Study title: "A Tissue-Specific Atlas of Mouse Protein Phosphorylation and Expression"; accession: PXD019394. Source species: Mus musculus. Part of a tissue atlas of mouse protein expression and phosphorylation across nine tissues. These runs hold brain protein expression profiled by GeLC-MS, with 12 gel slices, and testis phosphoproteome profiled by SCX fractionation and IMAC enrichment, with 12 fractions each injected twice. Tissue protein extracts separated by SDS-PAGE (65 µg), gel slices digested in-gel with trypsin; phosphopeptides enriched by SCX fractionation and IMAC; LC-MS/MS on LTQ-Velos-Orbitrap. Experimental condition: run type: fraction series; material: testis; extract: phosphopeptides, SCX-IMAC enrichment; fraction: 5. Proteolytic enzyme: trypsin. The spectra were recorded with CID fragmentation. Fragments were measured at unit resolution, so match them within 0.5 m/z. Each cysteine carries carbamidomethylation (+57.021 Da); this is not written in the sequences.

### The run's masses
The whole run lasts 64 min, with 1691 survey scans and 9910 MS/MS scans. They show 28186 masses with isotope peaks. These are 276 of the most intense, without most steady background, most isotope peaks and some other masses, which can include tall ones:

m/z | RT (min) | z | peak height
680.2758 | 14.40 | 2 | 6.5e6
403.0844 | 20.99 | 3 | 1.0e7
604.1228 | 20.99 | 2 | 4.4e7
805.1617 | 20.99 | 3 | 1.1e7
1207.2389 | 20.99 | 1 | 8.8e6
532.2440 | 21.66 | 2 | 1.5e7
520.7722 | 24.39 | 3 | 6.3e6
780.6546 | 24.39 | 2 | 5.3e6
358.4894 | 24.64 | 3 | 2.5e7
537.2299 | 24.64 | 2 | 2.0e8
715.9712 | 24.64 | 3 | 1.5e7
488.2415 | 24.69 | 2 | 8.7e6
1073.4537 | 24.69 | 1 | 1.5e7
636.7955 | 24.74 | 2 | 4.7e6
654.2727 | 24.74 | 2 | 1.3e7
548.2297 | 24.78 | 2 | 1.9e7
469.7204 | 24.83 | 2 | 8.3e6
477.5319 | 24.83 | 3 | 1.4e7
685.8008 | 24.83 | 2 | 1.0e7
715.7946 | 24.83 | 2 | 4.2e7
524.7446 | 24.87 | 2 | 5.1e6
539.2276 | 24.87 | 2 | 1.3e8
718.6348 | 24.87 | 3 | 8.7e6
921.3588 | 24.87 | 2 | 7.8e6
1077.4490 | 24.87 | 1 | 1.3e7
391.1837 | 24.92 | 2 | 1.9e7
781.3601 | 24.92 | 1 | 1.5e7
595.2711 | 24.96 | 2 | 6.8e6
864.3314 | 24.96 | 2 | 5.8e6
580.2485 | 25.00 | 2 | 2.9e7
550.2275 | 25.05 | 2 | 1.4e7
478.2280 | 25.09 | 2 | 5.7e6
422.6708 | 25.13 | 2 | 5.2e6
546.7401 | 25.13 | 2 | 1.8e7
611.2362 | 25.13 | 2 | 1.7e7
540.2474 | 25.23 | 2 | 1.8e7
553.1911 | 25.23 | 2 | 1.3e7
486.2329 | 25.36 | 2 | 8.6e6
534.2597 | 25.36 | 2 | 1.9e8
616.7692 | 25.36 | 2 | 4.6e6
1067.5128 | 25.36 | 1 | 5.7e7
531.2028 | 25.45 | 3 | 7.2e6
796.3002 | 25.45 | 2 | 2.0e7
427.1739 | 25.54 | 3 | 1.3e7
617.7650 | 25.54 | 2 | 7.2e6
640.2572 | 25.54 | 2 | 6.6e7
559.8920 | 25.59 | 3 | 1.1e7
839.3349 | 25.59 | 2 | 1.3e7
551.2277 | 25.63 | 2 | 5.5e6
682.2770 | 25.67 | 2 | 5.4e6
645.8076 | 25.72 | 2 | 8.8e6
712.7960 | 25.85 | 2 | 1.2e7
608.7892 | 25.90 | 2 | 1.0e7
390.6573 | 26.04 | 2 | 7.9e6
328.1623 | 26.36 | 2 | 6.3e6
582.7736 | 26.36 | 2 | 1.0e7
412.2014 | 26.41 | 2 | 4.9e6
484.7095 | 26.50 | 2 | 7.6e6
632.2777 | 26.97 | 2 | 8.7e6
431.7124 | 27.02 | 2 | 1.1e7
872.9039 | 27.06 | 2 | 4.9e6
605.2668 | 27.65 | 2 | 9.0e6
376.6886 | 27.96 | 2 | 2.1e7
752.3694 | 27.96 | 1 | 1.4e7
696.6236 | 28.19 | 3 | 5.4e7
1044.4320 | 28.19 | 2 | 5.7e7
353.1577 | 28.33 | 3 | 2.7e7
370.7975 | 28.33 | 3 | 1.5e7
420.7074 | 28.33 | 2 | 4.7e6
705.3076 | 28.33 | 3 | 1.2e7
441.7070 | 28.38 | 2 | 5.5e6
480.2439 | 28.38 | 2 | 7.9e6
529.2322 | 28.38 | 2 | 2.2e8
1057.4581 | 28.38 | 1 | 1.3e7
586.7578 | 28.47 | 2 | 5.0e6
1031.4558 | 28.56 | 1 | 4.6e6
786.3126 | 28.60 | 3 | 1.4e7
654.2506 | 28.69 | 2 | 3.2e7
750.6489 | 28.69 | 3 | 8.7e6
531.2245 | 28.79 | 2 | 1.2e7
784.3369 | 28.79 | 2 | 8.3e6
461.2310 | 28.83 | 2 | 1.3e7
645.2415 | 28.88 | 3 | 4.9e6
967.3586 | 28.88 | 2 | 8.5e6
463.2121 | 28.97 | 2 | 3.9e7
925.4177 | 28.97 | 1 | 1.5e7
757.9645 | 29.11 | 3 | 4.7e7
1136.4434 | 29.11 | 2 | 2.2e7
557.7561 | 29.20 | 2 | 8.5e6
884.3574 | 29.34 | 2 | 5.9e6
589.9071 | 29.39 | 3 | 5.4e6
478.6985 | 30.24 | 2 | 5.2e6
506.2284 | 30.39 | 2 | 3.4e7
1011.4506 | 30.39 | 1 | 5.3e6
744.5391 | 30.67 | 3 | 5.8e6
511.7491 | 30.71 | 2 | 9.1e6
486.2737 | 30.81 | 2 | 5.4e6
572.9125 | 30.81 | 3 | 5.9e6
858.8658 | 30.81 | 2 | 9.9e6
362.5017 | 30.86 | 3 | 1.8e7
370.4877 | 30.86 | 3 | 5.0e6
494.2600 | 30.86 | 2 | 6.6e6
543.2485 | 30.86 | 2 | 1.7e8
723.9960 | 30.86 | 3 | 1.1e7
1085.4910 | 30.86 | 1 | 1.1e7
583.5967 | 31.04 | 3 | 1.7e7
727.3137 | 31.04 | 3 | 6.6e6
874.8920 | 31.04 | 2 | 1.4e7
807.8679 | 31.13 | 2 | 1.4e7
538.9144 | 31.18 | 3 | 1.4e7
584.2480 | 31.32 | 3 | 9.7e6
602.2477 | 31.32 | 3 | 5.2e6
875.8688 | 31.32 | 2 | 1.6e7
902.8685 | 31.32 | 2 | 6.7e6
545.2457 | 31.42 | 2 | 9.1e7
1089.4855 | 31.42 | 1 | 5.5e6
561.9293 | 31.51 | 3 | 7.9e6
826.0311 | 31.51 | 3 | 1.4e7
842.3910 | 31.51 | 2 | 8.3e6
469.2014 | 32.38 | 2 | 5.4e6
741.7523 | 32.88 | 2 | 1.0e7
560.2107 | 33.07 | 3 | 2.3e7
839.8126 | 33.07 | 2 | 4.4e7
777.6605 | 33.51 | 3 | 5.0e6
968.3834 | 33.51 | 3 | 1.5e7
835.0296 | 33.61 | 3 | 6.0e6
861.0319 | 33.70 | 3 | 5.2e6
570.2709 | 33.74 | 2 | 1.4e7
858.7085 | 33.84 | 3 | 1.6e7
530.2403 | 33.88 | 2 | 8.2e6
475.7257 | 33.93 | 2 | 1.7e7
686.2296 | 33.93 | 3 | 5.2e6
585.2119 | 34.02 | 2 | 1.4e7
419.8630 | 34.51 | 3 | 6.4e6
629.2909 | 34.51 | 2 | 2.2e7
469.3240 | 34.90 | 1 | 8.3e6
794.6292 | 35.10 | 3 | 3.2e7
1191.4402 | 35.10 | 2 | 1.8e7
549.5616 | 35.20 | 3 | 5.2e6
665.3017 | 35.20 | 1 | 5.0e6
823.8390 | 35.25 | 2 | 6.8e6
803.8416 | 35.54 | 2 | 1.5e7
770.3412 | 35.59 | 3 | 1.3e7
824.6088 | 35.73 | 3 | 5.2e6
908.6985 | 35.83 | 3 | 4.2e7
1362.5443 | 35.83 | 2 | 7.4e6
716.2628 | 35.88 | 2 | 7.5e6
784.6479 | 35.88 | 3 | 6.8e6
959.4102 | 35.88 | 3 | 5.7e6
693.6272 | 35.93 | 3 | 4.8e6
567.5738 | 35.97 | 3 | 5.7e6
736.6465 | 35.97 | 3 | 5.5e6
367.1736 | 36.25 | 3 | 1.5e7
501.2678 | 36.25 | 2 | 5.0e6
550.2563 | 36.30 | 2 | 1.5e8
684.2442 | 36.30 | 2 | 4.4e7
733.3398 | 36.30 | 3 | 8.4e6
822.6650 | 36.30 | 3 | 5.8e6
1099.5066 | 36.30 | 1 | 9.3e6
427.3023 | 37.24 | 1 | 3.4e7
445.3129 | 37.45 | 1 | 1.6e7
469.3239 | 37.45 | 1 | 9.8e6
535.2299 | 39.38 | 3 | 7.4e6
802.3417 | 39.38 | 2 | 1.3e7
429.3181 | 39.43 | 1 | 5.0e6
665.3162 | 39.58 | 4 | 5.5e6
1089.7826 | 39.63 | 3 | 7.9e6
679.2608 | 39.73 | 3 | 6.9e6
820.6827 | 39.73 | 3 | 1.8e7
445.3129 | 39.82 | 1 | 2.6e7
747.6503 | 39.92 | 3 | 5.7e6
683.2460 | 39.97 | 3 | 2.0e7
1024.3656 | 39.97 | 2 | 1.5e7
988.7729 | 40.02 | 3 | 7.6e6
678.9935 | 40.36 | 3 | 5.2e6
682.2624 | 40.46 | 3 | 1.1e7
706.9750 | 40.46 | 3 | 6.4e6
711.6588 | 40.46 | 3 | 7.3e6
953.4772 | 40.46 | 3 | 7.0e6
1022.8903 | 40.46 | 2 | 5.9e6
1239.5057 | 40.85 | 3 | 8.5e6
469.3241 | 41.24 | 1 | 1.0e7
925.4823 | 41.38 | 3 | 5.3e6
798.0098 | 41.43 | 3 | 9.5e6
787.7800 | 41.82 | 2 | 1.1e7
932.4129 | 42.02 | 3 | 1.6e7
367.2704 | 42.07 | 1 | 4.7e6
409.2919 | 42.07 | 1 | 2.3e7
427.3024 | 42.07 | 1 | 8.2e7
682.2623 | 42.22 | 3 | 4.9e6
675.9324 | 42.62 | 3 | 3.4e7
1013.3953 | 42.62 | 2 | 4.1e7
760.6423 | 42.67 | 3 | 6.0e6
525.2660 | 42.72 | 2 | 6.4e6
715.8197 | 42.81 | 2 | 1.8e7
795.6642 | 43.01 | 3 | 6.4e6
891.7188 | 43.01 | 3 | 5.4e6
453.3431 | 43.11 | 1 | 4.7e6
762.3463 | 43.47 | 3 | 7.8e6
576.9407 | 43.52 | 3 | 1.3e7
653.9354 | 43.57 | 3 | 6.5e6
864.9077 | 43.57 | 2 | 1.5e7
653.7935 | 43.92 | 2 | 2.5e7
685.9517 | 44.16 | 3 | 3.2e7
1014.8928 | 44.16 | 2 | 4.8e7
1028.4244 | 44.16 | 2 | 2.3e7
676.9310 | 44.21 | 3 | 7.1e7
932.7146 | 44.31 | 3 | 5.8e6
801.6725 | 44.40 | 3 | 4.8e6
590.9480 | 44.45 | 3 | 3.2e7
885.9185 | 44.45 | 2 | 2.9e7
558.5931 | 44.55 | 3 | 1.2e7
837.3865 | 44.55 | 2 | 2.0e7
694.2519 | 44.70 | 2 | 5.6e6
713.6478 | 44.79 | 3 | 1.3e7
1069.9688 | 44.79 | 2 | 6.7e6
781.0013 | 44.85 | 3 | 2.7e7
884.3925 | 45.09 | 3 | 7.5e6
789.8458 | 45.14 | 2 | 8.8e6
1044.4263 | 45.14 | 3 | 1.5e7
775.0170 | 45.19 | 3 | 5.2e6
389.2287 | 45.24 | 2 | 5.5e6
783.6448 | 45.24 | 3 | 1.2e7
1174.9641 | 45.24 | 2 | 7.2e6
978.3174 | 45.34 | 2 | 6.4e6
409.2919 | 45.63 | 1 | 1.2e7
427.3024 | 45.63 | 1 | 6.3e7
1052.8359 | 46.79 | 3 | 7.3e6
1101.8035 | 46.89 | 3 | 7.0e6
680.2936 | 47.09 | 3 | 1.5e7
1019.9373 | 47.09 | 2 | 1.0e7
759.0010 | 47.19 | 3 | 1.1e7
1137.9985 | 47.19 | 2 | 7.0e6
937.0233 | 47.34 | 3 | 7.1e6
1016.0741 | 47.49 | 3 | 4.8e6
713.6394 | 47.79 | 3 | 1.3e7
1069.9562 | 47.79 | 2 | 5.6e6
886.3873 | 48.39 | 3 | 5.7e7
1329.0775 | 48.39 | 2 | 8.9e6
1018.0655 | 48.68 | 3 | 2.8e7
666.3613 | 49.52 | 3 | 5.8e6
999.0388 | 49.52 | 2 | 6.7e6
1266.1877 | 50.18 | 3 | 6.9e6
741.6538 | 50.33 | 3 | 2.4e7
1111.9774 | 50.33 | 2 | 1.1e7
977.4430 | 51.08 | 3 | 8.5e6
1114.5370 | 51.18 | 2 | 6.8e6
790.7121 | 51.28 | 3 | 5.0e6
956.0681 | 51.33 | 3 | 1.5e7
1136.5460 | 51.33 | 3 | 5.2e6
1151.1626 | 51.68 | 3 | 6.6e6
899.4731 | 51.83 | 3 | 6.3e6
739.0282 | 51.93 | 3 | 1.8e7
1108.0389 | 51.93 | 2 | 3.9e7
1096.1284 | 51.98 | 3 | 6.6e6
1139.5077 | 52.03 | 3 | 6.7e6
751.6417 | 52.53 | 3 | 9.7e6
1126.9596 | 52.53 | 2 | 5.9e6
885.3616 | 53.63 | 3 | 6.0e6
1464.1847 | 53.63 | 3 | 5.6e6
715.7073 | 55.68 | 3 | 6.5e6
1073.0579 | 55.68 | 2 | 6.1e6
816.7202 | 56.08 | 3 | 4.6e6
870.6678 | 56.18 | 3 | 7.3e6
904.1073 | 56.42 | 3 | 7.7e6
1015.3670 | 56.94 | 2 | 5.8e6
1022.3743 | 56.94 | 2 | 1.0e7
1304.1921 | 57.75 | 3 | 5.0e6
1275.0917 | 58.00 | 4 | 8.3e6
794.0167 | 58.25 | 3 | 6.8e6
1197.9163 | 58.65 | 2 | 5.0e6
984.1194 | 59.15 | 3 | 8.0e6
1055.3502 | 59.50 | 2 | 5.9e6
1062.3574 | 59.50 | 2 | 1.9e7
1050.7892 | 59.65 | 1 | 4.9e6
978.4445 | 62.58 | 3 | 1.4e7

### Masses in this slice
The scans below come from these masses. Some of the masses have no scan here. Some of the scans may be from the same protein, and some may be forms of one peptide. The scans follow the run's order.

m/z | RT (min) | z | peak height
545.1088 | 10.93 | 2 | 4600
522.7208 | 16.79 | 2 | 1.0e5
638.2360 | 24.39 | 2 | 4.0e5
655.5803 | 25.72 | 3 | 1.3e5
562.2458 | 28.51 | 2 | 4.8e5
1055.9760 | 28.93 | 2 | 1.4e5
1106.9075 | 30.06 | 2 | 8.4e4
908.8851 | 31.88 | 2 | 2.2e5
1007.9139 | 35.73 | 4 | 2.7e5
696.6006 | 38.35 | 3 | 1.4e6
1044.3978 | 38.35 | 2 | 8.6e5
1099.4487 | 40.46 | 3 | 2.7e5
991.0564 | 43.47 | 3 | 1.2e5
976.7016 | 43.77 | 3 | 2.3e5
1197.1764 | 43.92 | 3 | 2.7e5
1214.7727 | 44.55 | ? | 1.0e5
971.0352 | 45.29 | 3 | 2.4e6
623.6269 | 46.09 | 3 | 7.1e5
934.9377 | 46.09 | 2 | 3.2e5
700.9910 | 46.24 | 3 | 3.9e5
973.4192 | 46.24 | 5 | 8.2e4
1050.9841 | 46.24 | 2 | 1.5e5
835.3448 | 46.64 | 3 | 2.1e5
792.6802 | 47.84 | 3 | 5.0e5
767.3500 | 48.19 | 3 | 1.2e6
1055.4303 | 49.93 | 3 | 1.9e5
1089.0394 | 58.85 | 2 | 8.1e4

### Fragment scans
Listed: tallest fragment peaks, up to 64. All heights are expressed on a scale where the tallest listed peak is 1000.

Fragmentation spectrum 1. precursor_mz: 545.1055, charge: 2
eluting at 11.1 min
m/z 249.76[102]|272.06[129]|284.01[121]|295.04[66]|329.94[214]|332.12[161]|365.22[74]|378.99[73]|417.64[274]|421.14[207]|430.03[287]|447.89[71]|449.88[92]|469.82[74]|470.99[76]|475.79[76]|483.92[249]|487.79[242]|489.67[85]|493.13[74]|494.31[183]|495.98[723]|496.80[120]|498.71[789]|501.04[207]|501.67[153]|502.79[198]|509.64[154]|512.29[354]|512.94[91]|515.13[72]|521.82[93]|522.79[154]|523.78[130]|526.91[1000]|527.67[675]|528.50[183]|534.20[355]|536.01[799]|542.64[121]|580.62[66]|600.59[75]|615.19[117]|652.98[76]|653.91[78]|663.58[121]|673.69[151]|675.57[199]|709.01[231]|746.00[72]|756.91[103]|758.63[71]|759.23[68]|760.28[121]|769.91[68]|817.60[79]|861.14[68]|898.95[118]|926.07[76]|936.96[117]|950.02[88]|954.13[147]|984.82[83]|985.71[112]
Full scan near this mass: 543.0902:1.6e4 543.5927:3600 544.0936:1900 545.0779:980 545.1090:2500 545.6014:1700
Matches: unidentified

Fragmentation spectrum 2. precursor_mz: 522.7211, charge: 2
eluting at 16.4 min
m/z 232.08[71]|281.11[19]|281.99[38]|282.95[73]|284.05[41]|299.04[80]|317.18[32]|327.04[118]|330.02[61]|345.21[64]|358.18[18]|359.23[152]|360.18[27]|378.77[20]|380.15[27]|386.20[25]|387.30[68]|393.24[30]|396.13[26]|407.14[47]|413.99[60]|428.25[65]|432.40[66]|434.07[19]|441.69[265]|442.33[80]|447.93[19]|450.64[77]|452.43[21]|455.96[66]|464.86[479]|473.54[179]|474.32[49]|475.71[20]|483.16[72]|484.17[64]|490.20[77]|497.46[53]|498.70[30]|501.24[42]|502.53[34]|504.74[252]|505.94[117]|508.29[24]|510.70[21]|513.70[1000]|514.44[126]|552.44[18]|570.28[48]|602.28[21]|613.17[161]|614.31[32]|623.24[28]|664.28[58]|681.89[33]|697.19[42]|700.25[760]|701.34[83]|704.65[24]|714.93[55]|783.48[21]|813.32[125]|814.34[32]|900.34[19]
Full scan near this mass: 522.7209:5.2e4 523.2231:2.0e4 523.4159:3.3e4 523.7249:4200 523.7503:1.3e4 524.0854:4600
Matches:
1. SGSISSS(+79.97)PSR, probable
Protein: Delta(14)-sterol reductase LBR (Lbr, Q3U9G9)
What each peak is:
y3	359.23
y5	613.17
y6	700.25
y7	813.32
y8	900.34
b3	232.08
b4	345.21
y4-H3PO4	428.25
y6-H3PO4	602.28
y8-H2O²⁺	441.69
b4-H2O	327.04
b6-H2O	501.24
a4	317.18
precursor-H3PO4²⁺	473.54
precursor-H2O²⁺	513.70
y3+i	360.18
y5+i	614.31
y6+i	701.34
y7+i	814.34

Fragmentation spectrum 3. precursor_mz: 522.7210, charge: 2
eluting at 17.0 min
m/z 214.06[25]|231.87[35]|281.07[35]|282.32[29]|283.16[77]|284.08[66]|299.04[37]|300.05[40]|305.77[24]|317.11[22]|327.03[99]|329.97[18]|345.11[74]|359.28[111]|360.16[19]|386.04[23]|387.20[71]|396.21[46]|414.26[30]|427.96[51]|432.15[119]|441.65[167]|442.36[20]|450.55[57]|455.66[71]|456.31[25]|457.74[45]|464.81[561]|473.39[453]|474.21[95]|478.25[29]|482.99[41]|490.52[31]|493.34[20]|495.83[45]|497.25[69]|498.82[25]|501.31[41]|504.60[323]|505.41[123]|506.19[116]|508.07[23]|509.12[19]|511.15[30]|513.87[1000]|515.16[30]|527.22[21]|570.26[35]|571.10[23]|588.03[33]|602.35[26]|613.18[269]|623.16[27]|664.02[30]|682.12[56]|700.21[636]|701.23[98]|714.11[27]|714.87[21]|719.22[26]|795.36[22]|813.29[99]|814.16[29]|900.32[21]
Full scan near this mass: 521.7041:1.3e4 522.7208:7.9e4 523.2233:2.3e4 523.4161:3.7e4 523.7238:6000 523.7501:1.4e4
Same precursor as scan 2. The peaks in common include scan 2's b4, y3, y5, y6, y7 and y8.
Matches:
1. SGSISSS(+79.97)PSR, probable
Protein: Delta(14)-sterol reductase LBR (Lbr, Q3U9G9)
What each peak is:
y3	359.28
y5	613.18
y6	700.21
y7	813.29
y8	900.32
b4	345.11
b5	432.15
y5-H3PO4	515.16
y6-H3PO4	602.35
y6-H2O	682.12
y7-H2O	795.36
y8-H2O²⁺	441.65
b3-H2O	214.06
b4-H2O	327.03
a4	317.11
precursor-H3PO4²⁺	473.39
precursor-H2O²⁺	513.87
y3+i	360.16
y6+i	701.23
y7+i	814.16

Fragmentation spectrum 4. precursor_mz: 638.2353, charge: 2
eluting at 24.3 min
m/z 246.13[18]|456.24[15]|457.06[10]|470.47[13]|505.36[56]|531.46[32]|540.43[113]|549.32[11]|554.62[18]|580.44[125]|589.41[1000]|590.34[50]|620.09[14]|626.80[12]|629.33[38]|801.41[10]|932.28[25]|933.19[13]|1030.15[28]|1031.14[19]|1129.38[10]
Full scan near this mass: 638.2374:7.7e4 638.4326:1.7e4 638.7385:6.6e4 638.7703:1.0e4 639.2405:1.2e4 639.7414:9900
Matches:
1. S(+79.97)VSAS(+79.97)HEGDVK, favoured
2. S(+79.97)VS(+79.97)ASHEGDVK, outside chance
Protein: Delta(14)-sterol reductase LBR (Lbr, Q3U9G9)
What each peak is under the best match:
y2	246.13
y9²⁺	505.36
b9	1030.15
b10	1129.38
b9-H3PO4	932.28
precursor-H3PO4²⁺	589.41
precursor-H2O²⁺	629.33
b9-H3PO4+i	933.19

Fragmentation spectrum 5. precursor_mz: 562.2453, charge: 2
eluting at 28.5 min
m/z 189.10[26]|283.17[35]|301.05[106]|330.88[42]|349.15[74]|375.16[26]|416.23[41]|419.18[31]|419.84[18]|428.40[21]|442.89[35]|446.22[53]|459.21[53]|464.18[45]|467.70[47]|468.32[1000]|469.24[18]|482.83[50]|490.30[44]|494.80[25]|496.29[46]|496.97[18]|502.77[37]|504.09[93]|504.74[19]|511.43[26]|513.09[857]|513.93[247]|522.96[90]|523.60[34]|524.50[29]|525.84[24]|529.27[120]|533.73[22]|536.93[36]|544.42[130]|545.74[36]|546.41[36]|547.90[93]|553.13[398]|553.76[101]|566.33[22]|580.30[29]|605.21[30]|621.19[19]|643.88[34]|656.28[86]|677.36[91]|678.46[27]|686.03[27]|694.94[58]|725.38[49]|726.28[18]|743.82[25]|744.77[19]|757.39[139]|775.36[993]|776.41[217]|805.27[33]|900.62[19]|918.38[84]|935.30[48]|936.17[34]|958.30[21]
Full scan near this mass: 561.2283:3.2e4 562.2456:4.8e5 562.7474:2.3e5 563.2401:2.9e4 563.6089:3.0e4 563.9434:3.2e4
Matches:
1. TSCPPLS(+79.97)PGK, secure
Protein: BTB/POZ domain-containing protein KCTD19 (Kctd19, Q562E2)
What each peak is:
y3	301.05
y7	775.36
y8	935.30
b2	189.10
b3	349.15
b4	446.22
b6	656.28
y3-H2O	283.17
y6-H3PO4	580.30
y7-H3PO4	677.36
y7-H2O	757.39
y8-NH3	918.38
b7-H3PO4	725.38
b7-H2O	805.27
y4 or y8²⁺	468.32
precursor-H3PO4²⁺	513.09
precursor-H2O²⁺	553.13
b7-H3PO4+i	726.28
y7+i	776.41
y8+i	936.17

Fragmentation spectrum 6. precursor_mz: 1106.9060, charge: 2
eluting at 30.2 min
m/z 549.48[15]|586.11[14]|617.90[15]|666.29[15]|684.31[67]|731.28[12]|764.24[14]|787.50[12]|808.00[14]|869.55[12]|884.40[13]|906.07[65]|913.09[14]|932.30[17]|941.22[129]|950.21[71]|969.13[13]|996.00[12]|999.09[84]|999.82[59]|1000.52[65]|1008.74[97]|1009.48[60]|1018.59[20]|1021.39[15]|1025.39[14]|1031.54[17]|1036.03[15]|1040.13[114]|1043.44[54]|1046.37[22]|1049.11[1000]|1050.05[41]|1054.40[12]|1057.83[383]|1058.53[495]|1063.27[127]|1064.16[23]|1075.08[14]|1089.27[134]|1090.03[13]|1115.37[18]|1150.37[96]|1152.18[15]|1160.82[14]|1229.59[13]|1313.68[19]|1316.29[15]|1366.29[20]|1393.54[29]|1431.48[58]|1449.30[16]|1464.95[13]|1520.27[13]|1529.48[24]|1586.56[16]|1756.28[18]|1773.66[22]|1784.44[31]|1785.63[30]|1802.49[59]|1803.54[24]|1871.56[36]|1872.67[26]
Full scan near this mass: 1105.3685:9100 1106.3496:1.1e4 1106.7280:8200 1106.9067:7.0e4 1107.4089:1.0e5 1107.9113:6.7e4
Matches:
1. TDWSSGDASRPS(+79.97)SDSADS(+79.97)PK, favoured
2. TDWSSGDASRPSS(+79.97)DSADS(+79.97)PK, outside chance
3. TDWSSGDASRPS(+79.97)SDS(+79.97)ADSPK, outside chance
Protein: Rho guanine nucleotide exchange factor 12 (Arhgef12, Q8R4H2)
What each peak is under the best match:
y6	684.31
y10	1150.37
y12	1393.54
y17²⁺	906.07
y18²⁺	999.09
b10	1063.27
b14	1529.48
b17	1802.49
y18-H3PO4²⁺	950.21
b10-NH3	1046.37
b12-H3PO4	1229.59
b14-H3PO4	1431.48
b18-H3PO4	1871.56
precursor-H3PO4²⁺	1057.83
b10+i	1064.16
b17+i	1803.54
b18-H3PO4+i	1872.67

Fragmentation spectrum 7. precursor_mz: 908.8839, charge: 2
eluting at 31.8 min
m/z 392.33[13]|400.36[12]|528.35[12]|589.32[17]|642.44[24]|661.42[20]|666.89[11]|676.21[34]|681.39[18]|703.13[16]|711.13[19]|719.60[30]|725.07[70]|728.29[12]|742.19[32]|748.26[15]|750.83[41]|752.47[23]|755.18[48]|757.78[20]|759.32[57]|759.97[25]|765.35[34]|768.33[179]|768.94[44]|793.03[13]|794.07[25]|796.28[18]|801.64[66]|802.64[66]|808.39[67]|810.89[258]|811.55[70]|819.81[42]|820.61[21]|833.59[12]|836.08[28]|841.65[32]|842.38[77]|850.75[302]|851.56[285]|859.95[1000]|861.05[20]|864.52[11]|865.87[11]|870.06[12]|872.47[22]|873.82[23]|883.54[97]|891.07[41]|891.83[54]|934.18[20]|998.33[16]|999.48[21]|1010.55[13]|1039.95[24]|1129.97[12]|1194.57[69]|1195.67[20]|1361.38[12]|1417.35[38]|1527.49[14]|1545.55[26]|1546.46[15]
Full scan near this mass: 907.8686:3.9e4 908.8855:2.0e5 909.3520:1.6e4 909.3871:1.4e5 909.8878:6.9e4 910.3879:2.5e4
Matches:
1. SNS(+79.97)SS(+79.97)PVDKLNQQPR, favoured
2. S(+79.97)NSSS(+79.97)PVDKLNQQPR, outside chance
3. SNSS(+79.97)S(+79.97)PVDKLNQQPR, outside chance
Protein: Vasculin (Gpbp1, Q6NXH3)
What each peak is under the best match:
y5	642.44
y6	755.18
y7	883.54
y10	1194.57
y13²⁺	808.39
b8	934.18
b12	1417.35
b13	1545.55
y13-H3PO4²⁺	759.32
b8-H3PO4	836.08
precursor-H3PO4²⁺	859.95
y10+i	1195.67
b13+i	1546.46

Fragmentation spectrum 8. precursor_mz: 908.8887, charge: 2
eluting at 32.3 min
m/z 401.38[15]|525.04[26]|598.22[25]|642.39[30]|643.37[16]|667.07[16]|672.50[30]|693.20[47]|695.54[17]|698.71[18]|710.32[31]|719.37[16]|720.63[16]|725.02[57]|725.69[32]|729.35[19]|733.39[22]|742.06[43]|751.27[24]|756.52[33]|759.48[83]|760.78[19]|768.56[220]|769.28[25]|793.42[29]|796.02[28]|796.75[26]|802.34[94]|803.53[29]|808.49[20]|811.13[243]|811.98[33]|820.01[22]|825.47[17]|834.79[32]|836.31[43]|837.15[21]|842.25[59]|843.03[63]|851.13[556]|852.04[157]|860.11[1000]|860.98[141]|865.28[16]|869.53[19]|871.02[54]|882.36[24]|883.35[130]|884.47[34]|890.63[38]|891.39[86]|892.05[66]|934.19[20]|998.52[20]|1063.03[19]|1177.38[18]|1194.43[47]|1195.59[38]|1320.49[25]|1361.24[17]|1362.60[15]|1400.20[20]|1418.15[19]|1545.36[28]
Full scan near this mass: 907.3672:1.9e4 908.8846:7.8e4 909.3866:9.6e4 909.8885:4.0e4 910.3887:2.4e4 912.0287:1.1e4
Matches:
1. S(+79.97)NSSS(+79.97)PVDKLNQQPR, uncertain
2. SNS(+79.97)SS(+79.97)PVDKLNQQPR, outside chance
3. S(+79.97)NSS(+79.97)SPVDKLNQQPR, outside chance
4. SNS(+79.97)S(+79.97)SPVDKLNQQPR, outside chance
Protein: Vasculin (Gpbp1, Q6NXH3)
What each peak is under the best match:
y5	642.39
y7	883.35
y13²⁺	768.56
y13-H2O²⁺	759.48
b5-H3PO4	525.04
b7-NH3	802.34
b8-H3PO4	836.31
precursor-H3PO4²⁺	860.11
y5+i	643.37
b7-NH3+i	803.53
b8-H3PO4+i	837.15
y7+i	884.47

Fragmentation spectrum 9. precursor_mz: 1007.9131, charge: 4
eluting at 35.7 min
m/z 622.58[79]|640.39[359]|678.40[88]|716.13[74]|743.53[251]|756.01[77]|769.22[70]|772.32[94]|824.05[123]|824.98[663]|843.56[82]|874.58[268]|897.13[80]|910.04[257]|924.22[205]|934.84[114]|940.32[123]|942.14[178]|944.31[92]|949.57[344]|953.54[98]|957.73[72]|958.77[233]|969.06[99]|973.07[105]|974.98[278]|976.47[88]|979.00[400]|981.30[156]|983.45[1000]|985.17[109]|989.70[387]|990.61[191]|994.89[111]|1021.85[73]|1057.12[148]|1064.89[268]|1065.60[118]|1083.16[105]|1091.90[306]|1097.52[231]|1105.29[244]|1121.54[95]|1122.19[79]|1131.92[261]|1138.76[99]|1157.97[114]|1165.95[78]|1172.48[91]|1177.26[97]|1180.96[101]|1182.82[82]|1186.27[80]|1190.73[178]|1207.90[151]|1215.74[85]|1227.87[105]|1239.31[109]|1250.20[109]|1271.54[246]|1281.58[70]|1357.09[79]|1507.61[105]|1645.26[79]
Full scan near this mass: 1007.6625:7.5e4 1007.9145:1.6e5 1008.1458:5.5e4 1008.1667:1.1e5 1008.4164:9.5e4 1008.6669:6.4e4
Matches:
1. NNPES(+79.97)DEETNTDEETEQS(+79.97)AVYSPSANTAKQPTNAAK via the M+1 peak, outside chance
2. NNPESDEET(+79.97)NTDEETEQS(+79.97)AVYSPSANTAKQPTNAAK via the M+1 peak, outside chance
3. NNPES(+79.97)DEETNTDEET(+79.97)EQSAVYSPSANTAKQPTNAAK via the M+1 peak, outside chance
4. NNPESDEETNT(+79.97)DEETEQS(+79.97)AVYSPSANTAKQPTNAAK via the M+1 peak, outside chance
Protein: Serine/threonine-protein kinase 33 (Stk33, Q924X7), if the peptide is right
What each peak is under the best match:
y15²⁺	743.53
y17²⁺	874.58
y18²⁺	910.04
y21²⁺	1122.19
y22²⁺	1172.48
y26³⁺	940.32
b17²⁺	1021.85
b18²⁺	1105.29
b20²⁺	1190.73
b8-H3PO4	897.13
b19-H3PO4²⁺	1091.90
b19-H2O²⁺	1131.92
y16²⁺ or y23³⁺	824.98
precursor-H3PO4⁴⁺	983.45

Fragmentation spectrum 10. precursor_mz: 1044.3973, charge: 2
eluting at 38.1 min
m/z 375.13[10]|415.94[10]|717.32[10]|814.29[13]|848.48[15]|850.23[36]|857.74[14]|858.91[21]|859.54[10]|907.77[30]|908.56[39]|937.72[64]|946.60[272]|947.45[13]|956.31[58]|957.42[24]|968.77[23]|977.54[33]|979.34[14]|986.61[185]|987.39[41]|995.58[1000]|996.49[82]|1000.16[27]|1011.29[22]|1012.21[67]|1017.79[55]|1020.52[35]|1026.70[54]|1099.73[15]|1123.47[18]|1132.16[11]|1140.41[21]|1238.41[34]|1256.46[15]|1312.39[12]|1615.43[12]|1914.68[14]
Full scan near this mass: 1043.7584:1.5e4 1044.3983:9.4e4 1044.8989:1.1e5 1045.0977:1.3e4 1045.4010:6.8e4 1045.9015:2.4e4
Matches:
1. SSVTSCLDS(+79.97)DS(+79.97)EDELKR, probable
Protein: Ubiquitin carboxyl-terminal hydrolase 37 (Usp37, Q8C0R0)
What each peak is:
y7	956.31
y9	1238.41
y14²⁺	907.77
b4	375.13
b8	850.23
y9-H3PO4	1140.41
y14-H3PO4²⁺	858.91
b7-H2O	717.32
precursor-H3PO4²⁺	995.58

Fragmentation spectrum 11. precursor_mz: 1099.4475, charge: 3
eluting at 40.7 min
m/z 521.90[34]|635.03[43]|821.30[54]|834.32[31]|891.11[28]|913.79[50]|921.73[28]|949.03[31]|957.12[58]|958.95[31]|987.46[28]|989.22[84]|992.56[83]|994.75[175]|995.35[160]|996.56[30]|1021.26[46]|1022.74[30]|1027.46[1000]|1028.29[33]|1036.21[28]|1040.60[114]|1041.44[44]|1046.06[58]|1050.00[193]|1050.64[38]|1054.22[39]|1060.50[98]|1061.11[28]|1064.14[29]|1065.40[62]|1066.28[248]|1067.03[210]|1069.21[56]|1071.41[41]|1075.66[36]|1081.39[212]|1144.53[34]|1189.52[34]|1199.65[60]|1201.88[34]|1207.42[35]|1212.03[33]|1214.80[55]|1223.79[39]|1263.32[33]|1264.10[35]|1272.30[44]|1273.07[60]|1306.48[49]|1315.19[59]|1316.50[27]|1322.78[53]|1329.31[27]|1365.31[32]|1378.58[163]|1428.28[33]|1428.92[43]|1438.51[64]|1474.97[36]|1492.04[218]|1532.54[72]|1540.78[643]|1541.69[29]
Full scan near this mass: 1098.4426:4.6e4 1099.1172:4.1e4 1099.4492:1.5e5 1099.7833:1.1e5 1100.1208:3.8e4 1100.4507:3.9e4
Matches: no reliable match

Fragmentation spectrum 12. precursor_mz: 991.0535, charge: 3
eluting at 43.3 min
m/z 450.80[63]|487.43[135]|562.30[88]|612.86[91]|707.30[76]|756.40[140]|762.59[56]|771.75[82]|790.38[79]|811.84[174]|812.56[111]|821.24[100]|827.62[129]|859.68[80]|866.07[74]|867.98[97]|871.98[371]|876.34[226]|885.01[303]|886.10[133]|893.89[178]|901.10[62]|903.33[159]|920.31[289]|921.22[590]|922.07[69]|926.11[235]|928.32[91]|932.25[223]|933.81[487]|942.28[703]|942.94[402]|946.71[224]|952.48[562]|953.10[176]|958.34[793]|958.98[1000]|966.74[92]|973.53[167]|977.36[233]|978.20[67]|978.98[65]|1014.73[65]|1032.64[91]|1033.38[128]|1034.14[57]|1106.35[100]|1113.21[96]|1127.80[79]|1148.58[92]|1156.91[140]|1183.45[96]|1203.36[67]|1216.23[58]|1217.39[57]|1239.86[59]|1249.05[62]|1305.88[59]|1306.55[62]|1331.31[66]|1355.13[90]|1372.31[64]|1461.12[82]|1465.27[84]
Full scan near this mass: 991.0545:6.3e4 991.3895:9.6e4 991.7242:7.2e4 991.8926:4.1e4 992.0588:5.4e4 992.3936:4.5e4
Matches:
1. FDDS(+79.97)DTEQIAEEGDDNLANSAS(+79.97)PSKR, uncertain
2. FDDSDT(+79.97)EQIAEEGDDNLANSAS(+79.97)PSKR, outside chance
3. FDDS(+79.97)DTEQIAEEGDDNLANS(+79.97)ASPSKR, outside chance
4. FDDSDT(+79.97)EQIAEEGDDNLANS(+79.97)ASPSKR, outside chance
Protein: 1-phosphatidylinositol 3-phosphate 5-kinase (Pikfyve, Q9Z1T6)
What each peak is under the best match:
y4	487.43
y11²⁺	612.86
y14²⁺	756.40
y15²⁺	821.24
y17²⁺	921.22
y18²⁺	977.36
y20²⁺	1106.35
y21²⁺	1156.91
y24²⁺	1355.13
y25³⁺	942.28
b11	1331.31
y15-H2O²⁺	811.84
y16-H2O²⁺	876.34
y17-H3PO4²⁺	871.98
y19-H2O²⁺	1032.64
b5-H3PO4	562.30
b8-H3PO4	920.31
b9-H3PO4	1033.38
y21³⁺ or y15-H3PO4²⁺	771.75
y7 or y15-NH3²⁺	812.56
precursor-H3PO4³⁺	958.34

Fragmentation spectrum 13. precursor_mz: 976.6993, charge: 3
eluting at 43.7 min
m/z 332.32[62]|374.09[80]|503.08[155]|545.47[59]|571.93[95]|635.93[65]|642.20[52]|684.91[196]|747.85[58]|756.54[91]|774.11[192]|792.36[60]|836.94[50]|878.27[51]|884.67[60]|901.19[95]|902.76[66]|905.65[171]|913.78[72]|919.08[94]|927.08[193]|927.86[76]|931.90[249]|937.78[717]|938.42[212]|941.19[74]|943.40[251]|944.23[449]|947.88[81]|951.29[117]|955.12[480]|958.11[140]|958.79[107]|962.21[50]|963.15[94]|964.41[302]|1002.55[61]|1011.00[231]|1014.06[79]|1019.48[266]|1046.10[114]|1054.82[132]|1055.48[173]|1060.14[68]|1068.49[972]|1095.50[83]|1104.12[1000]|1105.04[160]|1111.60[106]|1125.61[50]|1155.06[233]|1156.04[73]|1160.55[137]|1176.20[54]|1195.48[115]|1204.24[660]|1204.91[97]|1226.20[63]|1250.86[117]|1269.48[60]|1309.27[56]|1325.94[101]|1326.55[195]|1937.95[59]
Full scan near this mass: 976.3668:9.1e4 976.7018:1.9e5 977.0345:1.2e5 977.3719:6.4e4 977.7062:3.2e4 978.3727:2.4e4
Matches:
1. EM(+15.99)DESLANLS(+79.97)EDEYYS(+79.97)EEERNAK via the M+1 peak, probable
2. EM(+15.99)DESLANLS(+79.97)EDEY(+79.97)YSEEERNAK via the M+1 peak, outside chance
Protein: Lysine-specific histone demethylase 1A (Kdm1a, Q6ZQ88)
What each peak is under the best match:
y3	332.32
y10²⁺	684.91
y14²⁺	955.12
y16²⁺	1068.49
y17²⁺	1104.12
y18²⁺	1160.55
y19²⁺	1204.24
y21²⁺	1325.94
y21³⁺	884.67
b7	792.36
b9	1019.48
b15²⁺	943.40
y10-H3PO4²⁺	635.93
y15-H3PO4²⁺	962.21
y15-H3PO4³⁺	642.20
y17-H3PO4²⁺	1054.82
y18-H3PO4²⁺	1111.60
y19-H3PO4²⁺	1155.06
b3-H2O	374.09
b4-H2O	503.08
y18³⁺ or b7-H2O	774.11

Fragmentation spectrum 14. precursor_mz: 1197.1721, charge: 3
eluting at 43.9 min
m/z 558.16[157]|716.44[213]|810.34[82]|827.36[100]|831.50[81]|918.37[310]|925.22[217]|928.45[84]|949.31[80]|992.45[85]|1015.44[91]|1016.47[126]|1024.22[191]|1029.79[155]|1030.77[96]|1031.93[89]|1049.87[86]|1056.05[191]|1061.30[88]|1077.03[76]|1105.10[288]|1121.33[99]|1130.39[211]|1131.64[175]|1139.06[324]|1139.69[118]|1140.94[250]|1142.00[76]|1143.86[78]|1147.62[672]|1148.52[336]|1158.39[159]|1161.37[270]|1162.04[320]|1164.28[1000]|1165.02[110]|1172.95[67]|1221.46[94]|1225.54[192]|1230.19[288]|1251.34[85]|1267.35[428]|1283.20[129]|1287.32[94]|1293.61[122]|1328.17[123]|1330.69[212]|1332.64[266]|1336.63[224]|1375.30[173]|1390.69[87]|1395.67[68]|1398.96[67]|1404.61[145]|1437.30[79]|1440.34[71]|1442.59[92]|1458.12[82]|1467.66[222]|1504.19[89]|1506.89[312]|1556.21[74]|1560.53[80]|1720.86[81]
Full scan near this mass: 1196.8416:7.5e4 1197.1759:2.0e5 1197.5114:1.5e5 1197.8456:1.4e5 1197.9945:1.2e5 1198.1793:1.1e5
Matches:
1. REES(+79.97)PMDVDQPS(+79.97)PSAQDTQ(+0.98)SIVISDGTPQGEK, uncertain
2. REES(+79.97)PMDVDQPS(+79.97)PSAQDTQSIVISDGTPQGEK via the M+1 peak, outside chance
3. REES(+79.97)PMDVDQPS(+79.97)PSAQ(+0.98)DTQSIVISDGTPQGEK, outside chance
Protein: E3 ubiquitin-protein ligase HUWE1 (Huwe1, Q7TMY8)
What each peak is under the best match:
y5	558.16
y7	716.44
y8	831.50
y9	918.37
y13	1330.69
y15	1560.53
y20²⁺	1029.79
y22²⁺	1162.04
y26²⁺	1390.69
b6	810.34
b7	925.22
b8	1024.22
b9	1139.06
b10	1267.35
b17²⁺	1015.44
b23²⁺	1336.63
b25²⁺	1437.30
y12-H2O	1225.54
y14-NH3	1442.59
b7-H3PO4	827.36
b21-H2O²⁺	1221.46
b23-H3PO4²⁺	1287.32
b27-H3PO4²⁺	1467.66
b28-H2O²⁺	1556.21
b9-H2O or b19-H2O²⁺	1121.33
y11 or b19²⁺	1130.39
precursor-H3PO4³⁺	1164.28

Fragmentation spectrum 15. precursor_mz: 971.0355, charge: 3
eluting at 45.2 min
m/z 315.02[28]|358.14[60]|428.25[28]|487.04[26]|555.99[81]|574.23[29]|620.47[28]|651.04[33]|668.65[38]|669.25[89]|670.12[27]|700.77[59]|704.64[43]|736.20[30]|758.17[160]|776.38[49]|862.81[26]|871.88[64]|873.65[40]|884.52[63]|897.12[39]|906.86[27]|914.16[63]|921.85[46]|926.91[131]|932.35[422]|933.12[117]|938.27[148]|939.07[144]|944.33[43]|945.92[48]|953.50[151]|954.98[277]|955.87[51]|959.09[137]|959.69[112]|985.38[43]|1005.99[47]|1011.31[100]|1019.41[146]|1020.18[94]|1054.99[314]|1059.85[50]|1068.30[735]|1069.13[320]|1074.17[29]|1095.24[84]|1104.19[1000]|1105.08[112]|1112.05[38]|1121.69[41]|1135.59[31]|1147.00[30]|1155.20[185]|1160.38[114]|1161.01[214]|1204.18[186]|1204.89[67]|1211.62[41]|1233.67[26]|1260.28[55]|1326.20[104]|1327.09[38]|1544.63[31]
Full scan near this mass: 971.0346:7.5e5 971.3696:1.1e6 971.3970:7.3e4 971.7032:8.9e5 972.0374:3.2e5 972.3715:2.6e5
Matches:
1. EMDESLANLS(+79.97)EDEYYS(+79.97)EEERNAK, uncertain
2. EMDESLANLSEDEY(+79.97)YS(+79.97)EEERNAK, outside chance
3. EMDESLANLSEDEYY(+79.97)S(+79.97)EEERNAK, outside chance
4. EMDESLANLS(+79.97)EDEY(+79.97)YSEEERNAK, outside chance
Protein: Lysine-specific histone demethylase 1A (Kdm1a, Q6ZQ88), if the peptide is right
What each peak is under the best match:
y14²⁺	954.98
y15²⁺	1011.31
y16²⁺	1068.30
y17²⁺	1104.19
y18²⁺	1160.38
y19²⁺	1204.18
y21²⁺	1326.20
y21³⁺	884.52
b7	776.38
y8-H3PO4	944.33
y14-H2O²⁺	945.92
y17-H3PO4²⁺	1054.99
y19-H3PO4²⁺	1155.20
b3-H2O	358.14
b5-H2O	574.23
b9-H2O	985.38
y12-H3PO4²⁺ or b7-H2O	758.17
y17-H2O²⁺ or y17-NH3²⁺	1095.24

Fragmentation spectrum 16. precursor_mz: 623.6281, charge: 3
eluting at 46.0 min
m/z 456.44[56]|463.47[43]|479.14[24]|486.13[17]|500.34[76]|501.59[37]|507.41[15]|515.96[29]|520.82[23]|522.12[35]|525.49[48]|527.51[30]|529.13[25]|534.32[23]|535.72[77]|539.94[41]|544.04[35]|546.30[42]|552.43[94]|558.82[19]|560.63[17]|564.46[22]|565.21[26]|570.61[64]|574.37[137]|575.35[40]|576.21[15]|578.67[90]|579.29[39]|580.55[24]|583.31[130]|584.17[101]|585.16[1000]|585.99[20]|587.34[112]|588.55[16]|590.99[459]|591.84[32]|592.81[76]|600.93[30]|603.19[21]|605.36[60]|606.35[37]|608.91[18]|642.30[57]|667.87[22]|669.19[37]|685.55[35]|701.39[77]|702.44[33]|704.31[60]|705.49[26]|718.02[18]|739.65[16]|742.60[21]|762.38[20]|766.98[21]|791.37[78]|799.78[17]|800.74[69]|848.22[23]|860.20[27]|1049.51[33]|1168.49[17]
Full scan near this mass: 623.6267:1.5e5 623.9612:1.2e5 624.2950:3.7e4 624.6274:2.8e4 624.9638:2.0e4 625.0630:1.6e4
Matches:
1. RIPS(+79.97)AVSS(+79.97)PLNSPLDR, probable
Protein: Nuclear pore complex protein Nup153 (Nup153, E9Q3G8)
What each peak is:
y4	500.34
y5	587.34
y6	701.39
y8²⁺	456.44
y9²⁺	539.94
y10²⁺	583.31
b5	605.36
b6	704.31
b7	791.37
b10²⁺	585.16
y10-H2O²⁺	574.37
b10-H3PO4²⁺	535.72
b11-H3PO4²⁺	592.81
precursor-H3PO4³⁺	590.99
y6+i	702.44
b6+i	705.49

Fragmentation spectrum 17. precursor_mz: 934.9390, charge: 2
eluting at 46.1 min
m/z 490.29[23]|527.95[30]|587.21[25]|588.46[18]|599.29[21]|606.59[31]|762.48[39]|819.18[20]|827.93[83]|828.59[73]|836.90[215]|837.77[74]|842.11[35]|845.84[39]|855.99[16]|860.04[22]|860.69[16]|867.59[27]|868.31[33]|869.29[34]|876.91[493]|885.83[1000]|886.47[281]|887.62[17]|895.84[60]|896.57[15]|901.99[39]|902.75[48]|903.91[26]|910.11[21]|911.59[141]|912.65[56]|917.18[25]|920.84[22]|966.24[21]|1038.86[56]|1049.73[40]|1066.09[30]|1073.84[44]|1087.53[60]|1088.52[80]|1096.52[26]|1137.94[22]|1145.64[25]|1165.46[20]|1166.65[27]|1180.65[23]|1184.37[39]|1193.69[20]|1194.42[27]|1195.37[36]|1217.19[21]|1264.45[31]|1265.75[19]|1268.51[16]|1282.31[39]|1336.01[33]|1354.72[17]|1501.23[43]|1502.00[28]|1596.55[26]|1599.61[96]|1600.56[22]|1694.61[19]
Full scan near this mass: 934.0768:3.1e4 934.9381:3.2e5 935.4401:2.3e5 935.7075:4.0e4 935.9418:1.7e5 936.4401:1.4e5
Matches:
1. RIPS(+79.97)AVSS(+79.97)PLNSPLDR, probable
2. RIPS(+79.97)AVS(+79.97)SPLNSPLDR, outside chance
Protein: Nuclear pore complex protein Nup153 (Nup153, E9Q3G8)
What each peak is under the best match:
y8	911.59
y14	1599.61
b11	1282.31
y11-H3PO4	1166.65
b11-H3PO4	1184.37
b15-H3PO4	1596.55
precursor-H3PO4²⁺	885.83
y8+i	912.65
y14+i	1600.56

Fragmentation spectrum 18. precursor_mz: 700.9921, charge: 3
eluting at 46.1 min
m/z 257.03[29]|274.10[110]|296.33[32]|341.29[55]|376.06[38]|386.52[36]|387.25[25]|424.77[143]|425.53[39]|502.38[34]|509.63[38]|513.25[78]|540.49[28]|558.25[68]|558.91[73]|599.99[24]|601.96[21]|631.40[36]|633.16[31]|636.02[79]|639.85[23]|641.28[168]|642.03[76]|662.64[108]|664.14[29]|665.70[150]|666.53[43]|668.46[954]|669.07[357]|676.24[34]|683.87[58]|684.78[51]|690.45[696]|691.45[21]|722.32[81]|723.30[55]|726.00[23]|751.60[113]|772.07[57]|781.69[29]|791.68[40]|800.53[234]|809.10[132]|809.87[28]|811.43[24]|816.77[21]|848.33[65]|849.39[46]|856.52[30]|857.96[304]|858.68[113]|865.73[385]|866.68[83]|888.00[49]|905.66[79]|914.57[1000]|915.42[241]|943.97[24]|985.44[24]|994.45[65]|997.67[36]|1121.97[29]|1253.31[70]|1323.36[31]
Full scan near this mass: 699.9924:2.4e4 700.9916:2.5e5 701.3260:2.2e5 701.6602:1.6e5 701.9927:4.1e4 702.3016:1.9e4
Matches:
1. LCIDGYPS(+79.97)PAVS(+79.97)PAPLKR, secure
Protein: Zinc finger, MYM domain containing 1 (Zmym1, Q3TJB1)
What each peak is:
y4	513.25
y6²⁺	341.29
y7	848.33
y7²⁺	424.77
y10²⁺	558.25
y12²⁺	690.45
y13²⁺	772.07
y14²⁺	800.53
y15²⁺	857.96
y16²⁺	914.57
y17²⁺	994.45
b2	274.10
b3	387.25
b6	722.32
b11	1253.31
y12-H3PO4²⁺	641.28
y14-H3PO4²⁺	751.60
y15-H3PO4²⁺	809.10
y16-H3PO4²⁺	865.73
precursor-H3PO4³⁺	668.46

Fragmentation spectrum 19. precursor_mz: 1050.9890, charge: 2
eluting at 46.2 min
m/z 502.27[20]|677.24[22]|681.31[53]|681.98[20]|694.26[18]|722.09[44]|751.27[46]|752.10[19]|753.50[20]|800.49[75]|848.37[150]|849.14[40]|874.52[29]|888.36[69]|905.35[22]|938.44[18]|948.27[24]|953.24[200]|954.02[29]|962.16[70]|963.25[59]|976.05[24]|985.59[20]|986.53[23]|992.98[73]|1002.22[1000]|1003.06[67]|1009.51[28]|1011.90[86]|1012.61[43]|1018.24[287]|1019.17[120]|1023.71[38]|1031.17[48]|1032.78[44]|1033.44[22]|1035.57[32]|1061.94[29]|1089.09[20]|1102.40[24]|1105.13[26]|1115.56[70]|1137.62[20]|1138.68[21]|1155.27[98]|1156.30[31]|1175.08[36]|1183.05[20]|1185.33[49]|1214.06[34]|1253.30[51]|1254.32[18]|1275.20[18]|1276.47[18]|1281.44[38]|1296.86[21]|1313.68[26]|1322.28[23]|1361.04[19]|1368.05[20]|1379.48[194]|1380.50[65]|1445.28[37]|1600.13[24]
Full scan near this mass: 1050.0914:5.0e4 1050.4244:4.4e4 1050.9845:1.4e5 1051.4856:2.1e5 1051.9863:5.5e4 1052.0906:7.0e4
The same neutral mass as scan 18, at another charge and at about the same time. Recurring here: scan 18's b6, b11 and y7.
Matches:
1. LCIDGYPS(+79.97)PAVS(+79.97)PAPLKR, probable
Protein: Zinc finger, MYM domain containing 1 (Zmym1, Q3TJB1)
What each peak is:
y6	681.31
y7	848.37
y9	1018.24
y10	1115.56
y12	1379.48
b4	502.27
b6	722.09
b11	1253.30
y12-H3PO4	1281.44
y14-H3PO4²⁺	751.27
b8-H3PO4	888.36
b11-H3PO4	1155.27
b12-H3PO4	1322.28
precursor-H3PO4²⁺	1002.22
y9+i	1019.17
b11-H3PO4+i	1156.30
b11+i	1254.32
y12+i	1380.50

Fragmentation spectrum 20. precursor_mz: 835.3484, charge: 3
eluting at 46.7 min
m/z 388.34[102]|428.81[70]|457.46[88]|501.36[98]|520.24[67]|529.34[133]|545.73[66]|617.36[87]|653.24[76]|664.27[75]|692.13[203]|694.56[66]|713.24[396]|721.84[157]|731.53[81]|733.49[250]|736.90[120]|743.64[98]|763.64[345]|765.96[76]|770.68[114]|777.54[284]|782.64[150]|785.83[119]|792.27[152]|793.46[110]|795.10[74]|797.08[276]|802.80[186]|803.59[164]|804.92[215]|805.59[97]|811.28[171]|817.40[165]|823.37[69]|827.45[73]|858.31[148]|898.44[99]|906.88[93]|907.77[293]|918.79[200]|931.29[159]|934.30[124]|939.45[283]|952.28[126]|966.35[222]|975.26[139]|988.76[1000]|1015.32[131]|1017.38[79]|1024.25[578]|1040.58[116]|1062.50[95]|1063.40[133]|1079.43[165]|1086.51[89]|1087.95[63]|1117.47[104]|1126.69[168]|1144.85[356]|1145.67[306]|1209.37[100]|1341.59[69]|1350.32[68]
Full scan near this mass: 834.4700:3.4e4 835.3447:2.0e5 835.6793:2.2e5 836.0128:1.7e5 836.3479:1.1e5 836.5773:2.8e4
Matches:
1. SELQAYIEQCQDS(+79.97)PTS(+79.97)GKFR, uncertain
2. SELQAYIEQCQDS(+79.97)PT(+79.97)SGKFR, outside chance
3. SELQAYIEQCQDSPT(+79.97)S(+79.97)GKFR, outside chance
Protein: Mucolipin-1 (Mcoln1, Q99J21)
What each peak is under the best match:
y8²⁺	520.24
y11²⁺	721.84
y12²⁺	785.83
y15²⁺	988.76
y16²⁺	1024.25
y17²⁺	1087.95
y18²⁺	1144.85
y18³⁺	763.64
y19²⁺	1209.37
b5	529.34
b6	692.13
b7	805.59
b8	934.30
b9	1062.50
b12²⁺	733.49
y12-H3PO4²⁺	736.90
y15-H3PO4²⁺	939.45
a6	664.27
y14²⁺ or b15-H2O²⁺	906.88
precursor-H3PO4³⁺	802.80

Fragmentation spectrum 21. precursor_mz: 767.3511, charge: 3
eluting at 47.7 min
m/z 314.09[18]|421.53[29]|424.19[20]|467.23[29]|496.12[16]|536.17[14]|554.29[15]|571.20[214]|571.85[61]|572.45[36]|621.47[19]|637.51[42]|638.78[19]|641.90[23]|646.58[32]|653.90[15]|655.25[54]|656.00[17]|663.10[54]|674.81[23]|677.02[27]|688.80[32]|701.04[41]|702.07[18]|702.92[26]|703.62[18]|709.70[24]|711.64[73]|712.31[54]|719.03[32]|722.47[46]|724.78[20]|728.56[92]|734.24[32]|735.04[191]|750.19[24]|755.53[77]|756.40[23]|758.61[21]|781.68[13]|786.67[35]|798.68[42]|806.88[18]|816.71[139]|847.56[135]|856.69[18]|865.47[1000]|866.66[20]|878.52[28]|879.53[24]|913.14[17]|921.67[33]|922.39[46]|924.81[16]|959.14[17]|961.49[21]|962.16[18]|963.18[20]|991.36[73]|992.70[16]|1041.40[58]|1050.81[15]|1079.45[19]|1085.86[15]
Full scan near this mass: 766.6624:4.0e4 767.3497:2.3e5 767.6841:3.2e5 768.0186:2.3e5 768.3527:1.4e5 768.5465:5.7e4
Matches:
1. AEEQLPPLLS(+79.97)PPS(+79.97)PSTPHSR, uncertain
2. AEEQLPPLLS(+79.97)PPSPST(+79.97)PHSR, outside chance
3. AEEQLPPLLS(+79.97)PPSPSTPHS(+79.97)R, outside chance
4. AEEQLPPLLS(+79.97)PPSPS(+79.97)TPHSR, outside chance
Protein: Myosin phosphatase Rho-interacting protein (Mprip, P97434)
What each peak is under the best match:
y11²⁺	655.25
y15²⁺	865.47
b5	571.20
b8	878.52
b12²⁺	677.02
y14²⁺ or y15-H3PO4²⁺	816.71
precursor-H3PO4³⁺	735.04

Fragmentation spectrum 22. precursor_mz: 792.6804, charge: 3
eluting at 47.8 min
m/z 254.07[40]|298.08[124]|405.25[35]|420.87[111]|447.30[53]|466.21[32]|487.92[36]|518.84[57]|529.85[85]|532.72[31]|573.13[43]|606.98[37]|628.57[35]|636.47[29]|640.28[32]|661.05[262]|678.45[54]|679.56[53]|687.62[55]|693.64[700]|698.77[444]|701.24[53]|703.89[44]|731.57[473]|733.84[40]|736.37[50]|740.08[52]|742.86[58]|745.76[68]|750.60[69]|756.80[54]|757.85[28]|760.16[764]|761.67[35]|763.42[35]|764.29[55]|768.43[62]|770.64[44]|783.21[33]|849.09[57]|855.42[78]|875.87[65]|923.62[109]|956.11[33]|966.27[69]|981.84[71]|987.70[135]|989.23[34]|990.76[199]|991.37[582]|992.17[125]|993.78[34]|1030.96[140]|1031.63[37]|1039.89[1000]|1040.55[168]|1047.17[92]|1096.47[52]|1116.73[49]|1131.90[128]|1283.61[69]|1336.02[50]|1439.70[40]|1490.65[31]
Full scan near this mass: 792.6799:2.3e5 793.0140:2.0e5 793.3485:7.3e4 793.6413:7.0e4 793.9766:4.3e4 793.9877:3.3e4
Matches:
1. IALPAPRGSGT(+79.97)AS(+79.97)DDEFENLR, uncertain
2. IALPAPRGS(+79.97)GTAS(+79.97)DDEFENLR, outside chance
3. IALPAPRGS(+79.97)GT(+79.97)ASDDEFENLR, outside chance
Protein: E3 ubiquitin-protein ligase HUWE1 (Huwe1, Q7TMY8)
What each peak is under the best match:
y5	678.45
y16²⁺	956.11
y17²⁺	991.37
y18²⁺	1039.89
y18³⁺	693.64
y19²⁺	1096.47
y19³⁺	731.57
y20²⁺	1131.90
b3	298.08
b5	466.21
b17²⁺	923.62
b18²⁺	987.70
y18-H2O²⁺	1030.96
y19-H3PO4³⁺	698.77
b15-H3PO4²⁺	736.37
precursor-H3PO4³⁺	760.16

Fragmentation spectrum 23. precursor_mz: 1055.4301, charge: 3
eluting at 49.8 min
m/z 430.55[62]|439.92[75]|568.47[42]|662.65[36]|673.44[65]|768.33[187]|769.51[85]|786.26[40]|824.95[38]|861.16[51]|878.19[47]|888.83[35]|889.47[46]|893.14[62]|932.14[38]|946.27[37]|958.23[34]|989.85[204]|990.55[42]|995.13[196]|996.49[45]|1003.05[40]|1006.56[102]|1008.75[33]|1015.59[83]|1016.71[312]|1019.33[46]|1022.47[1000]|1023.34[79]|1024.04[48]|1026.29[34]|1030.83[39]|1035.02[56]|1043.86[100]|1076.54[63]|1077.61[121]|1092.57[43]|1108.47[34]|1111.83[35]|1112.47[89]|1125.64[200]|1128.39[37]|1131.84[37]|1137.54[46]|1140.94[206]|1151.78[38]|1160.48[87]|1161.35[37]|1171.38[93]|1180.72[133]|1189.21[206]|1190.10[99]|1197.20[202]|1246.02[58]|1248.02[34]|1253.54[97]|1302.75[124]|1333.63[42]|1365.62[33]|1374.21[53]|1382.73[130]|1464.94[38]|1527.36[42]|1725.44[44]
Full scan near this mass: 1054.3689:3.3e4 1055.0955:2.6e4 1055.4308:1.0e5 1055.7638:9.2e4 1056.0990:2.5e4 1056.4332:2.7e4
Matches:
1. ATGGLCLLGAYADS(+79.97)DDDES(+79.97)DVSEKTAQSK via the M+1 peak, uncertain
2. ATGGLCLLGAYADS(+79.97)DDDESDVS(+79.97)EKTAQSK via the M+1 peak, outside chance
3. ATGGLCLLGAYADSDDDES(+79.97)DVS(+79.97)EKTAQSK via the M+1 peak, outside chance
4. ATGGLCLLGAYADS(+79.97)DDDESDVSEKTAQS(+79.97)K via the M+1 peak, outside chance
Protein: Formin-binding protein 4 (Fnbp4, Q6ZQ03), if the peptide is right
What each peak is under the best match:
y8²⁺	439.92
y10	1092.57
y18²⁺	1043.86
y19²⁺	1125.64
y21²⁺	1189.21
y22²⁺	1246.02
y23²⁺	1302.75
y24²⁺	1382.73
b7	673.44
b8	786.26
b11	1077.61
y18-H3PO4²⁺	995.13
y19-H3PO4²⁺	1076.54
y21-H3PO4²⁺	1140.94
y21-H2O²⁺	1180.72
y22-H3PO4²⁺	1197.20
y23-H3PO4²⁺	1253.54
y24-H3PO4²⁺	1333.63
b8-H2O	768.33
precursor-H3PO4³⁺	1022.47
b8-H2O+i	769.51

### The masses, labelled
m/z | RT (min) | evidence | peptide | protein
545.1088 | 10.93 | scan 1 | unknown | -
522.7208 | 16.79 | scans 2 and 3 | SGSISSS(+79.97)PSR | Lbr
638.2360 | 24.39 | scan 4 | S(+79.97)VSAS(+79.97)HEGDVK (site uncertain) | Lbr
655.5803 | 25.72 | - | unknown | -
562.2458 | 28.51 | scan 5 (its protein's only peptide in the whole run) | TSCPPLS(+79.97)PGK | Kctd19 (rests on one peptide)
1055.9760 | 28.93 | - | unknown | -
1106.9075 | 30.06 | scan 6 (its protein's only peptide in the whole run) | TDWSSGDASRPS(+79.97)SDSADS(+79.97)PK (site uncertain) | Arhgef12 (rests on one peptide)
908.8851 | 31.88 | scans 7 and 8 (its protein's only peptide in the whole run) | SNS(+79.97)SS(+79.97)PVDKLNQQPR (site uncertain) | Gpbp1 (rests on one peptide)
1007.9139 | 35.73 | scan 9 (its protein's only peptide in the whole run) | NNPES(+79.97)DEETNTDEETEQS(+79.97)AVYSPSANTAKQPTNAAK via the M+1 peak (only a guess) | Stk33, if the peptide is right (rests on one peptide)
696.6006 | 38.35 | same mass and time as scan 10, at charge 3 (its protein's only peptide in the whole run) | SSVTSCLDS(+79.97)DS(+79.97)EDELKR | Usp37 (rests on one peptide)
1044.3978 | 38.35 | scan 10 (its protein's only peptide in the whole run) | SSVTSCLDS(+79.97)DS(+79.97)EDELKR | Usp37 (rests on one peptide)
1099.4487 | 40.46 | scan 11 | unknown | -
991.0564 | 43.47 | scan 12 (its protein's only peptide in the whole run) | FDDS(+79.97)DTEQIAEEGDDNLANSAS(+79.97)PSKR (site uncertain) | Pikfyve (rests on one peptide)
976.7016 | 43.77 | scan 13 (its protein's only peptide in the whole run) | EM(+15.99)DESLANLS(+79.97)EDEYYS(+79.97)EEERNAK via the M+1 peak (site uncertain) | Kdm1a (rests on one peptide)
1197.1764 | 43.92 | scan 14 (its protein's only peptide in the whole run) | REES(+79.97)PMDVDQPS(+79.97)PSAQDTQ(+0.98)SIVISDGTPQGEK (uncertain) | Huwe1 (rests on one peptide)
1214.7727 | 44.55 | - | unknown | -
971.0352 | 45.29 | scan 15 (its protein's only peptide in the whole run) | EMDESLANLS(+79.97)EDEYYS(+79.97)EEERNAK (only a guess) | Kdm1a, if the peptide is right (rests on one peptide)
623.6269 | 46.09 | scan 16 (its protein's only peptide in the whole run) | RIPS(+79.97)AVSS(+79.97)PLNSPLDR | Nup153 (rests on one peptide)
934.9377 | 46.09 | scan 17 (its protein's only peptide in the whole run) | RIPS(+79.97)AVSS(+79.97)PLNSPLDR (site uncertain) | Nup153 (rests on one peptide)
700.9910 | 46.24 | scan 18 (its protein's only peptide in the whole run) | LCIDGYPS(+79.97)PAVS(+79.97)PAPLKR | Zmym1 (rests on one peptide)
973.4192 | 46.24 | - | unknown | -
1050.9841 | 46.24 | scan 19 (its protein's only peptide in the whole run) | LCIDGYPS(+79.97)PAVS(+79.97)PAPLKR | Zmym1 (rests on one peptide)
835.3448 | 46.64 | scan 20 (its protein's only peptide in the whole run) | SELQAYIEQCQDS(+79.97)PTS(+79.97)GKFR (site uncertain) | Mcoln1 (rests on one peptide)
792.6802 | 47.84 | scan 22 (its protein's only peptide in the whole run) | IALPAPRGSGT(+79.97)AS(+79.97)DDEFENLR (site uncertain) | Huwe1 (rests on one peptide)
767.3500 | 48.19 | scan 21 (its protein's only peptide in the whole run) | AEEQLPPLLS(+79.97)PPS(+79.97)PSTPHSR (site uncertain) | Mprip (rests on one peptide)
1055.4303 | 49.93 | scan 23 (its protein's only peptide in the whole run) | ATGGLCLLGAYADS(+79.97)DDDES(+79.97)DVSEKTAQSK via the M+1 peak (only a guess) | Fnbp4, if the peptide is right (rests on one peptide)
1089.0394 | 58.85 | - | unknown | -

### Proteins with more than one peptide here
- Scans 2, 3 and 4: 2 peptides of Delta(14)-sterol reductase LBR (Lbr, Q3U9G9). These scans cover residues 65-74 and 101-111 of its 626 residues.
- Scans 14 and 22: 2 peptides of E3 ubiquitin-protein ligase HUWE1 (Huwe1, Q7TMY8). These scans cover residues 1895-1915 and 3807-3838 of its 4377 residues.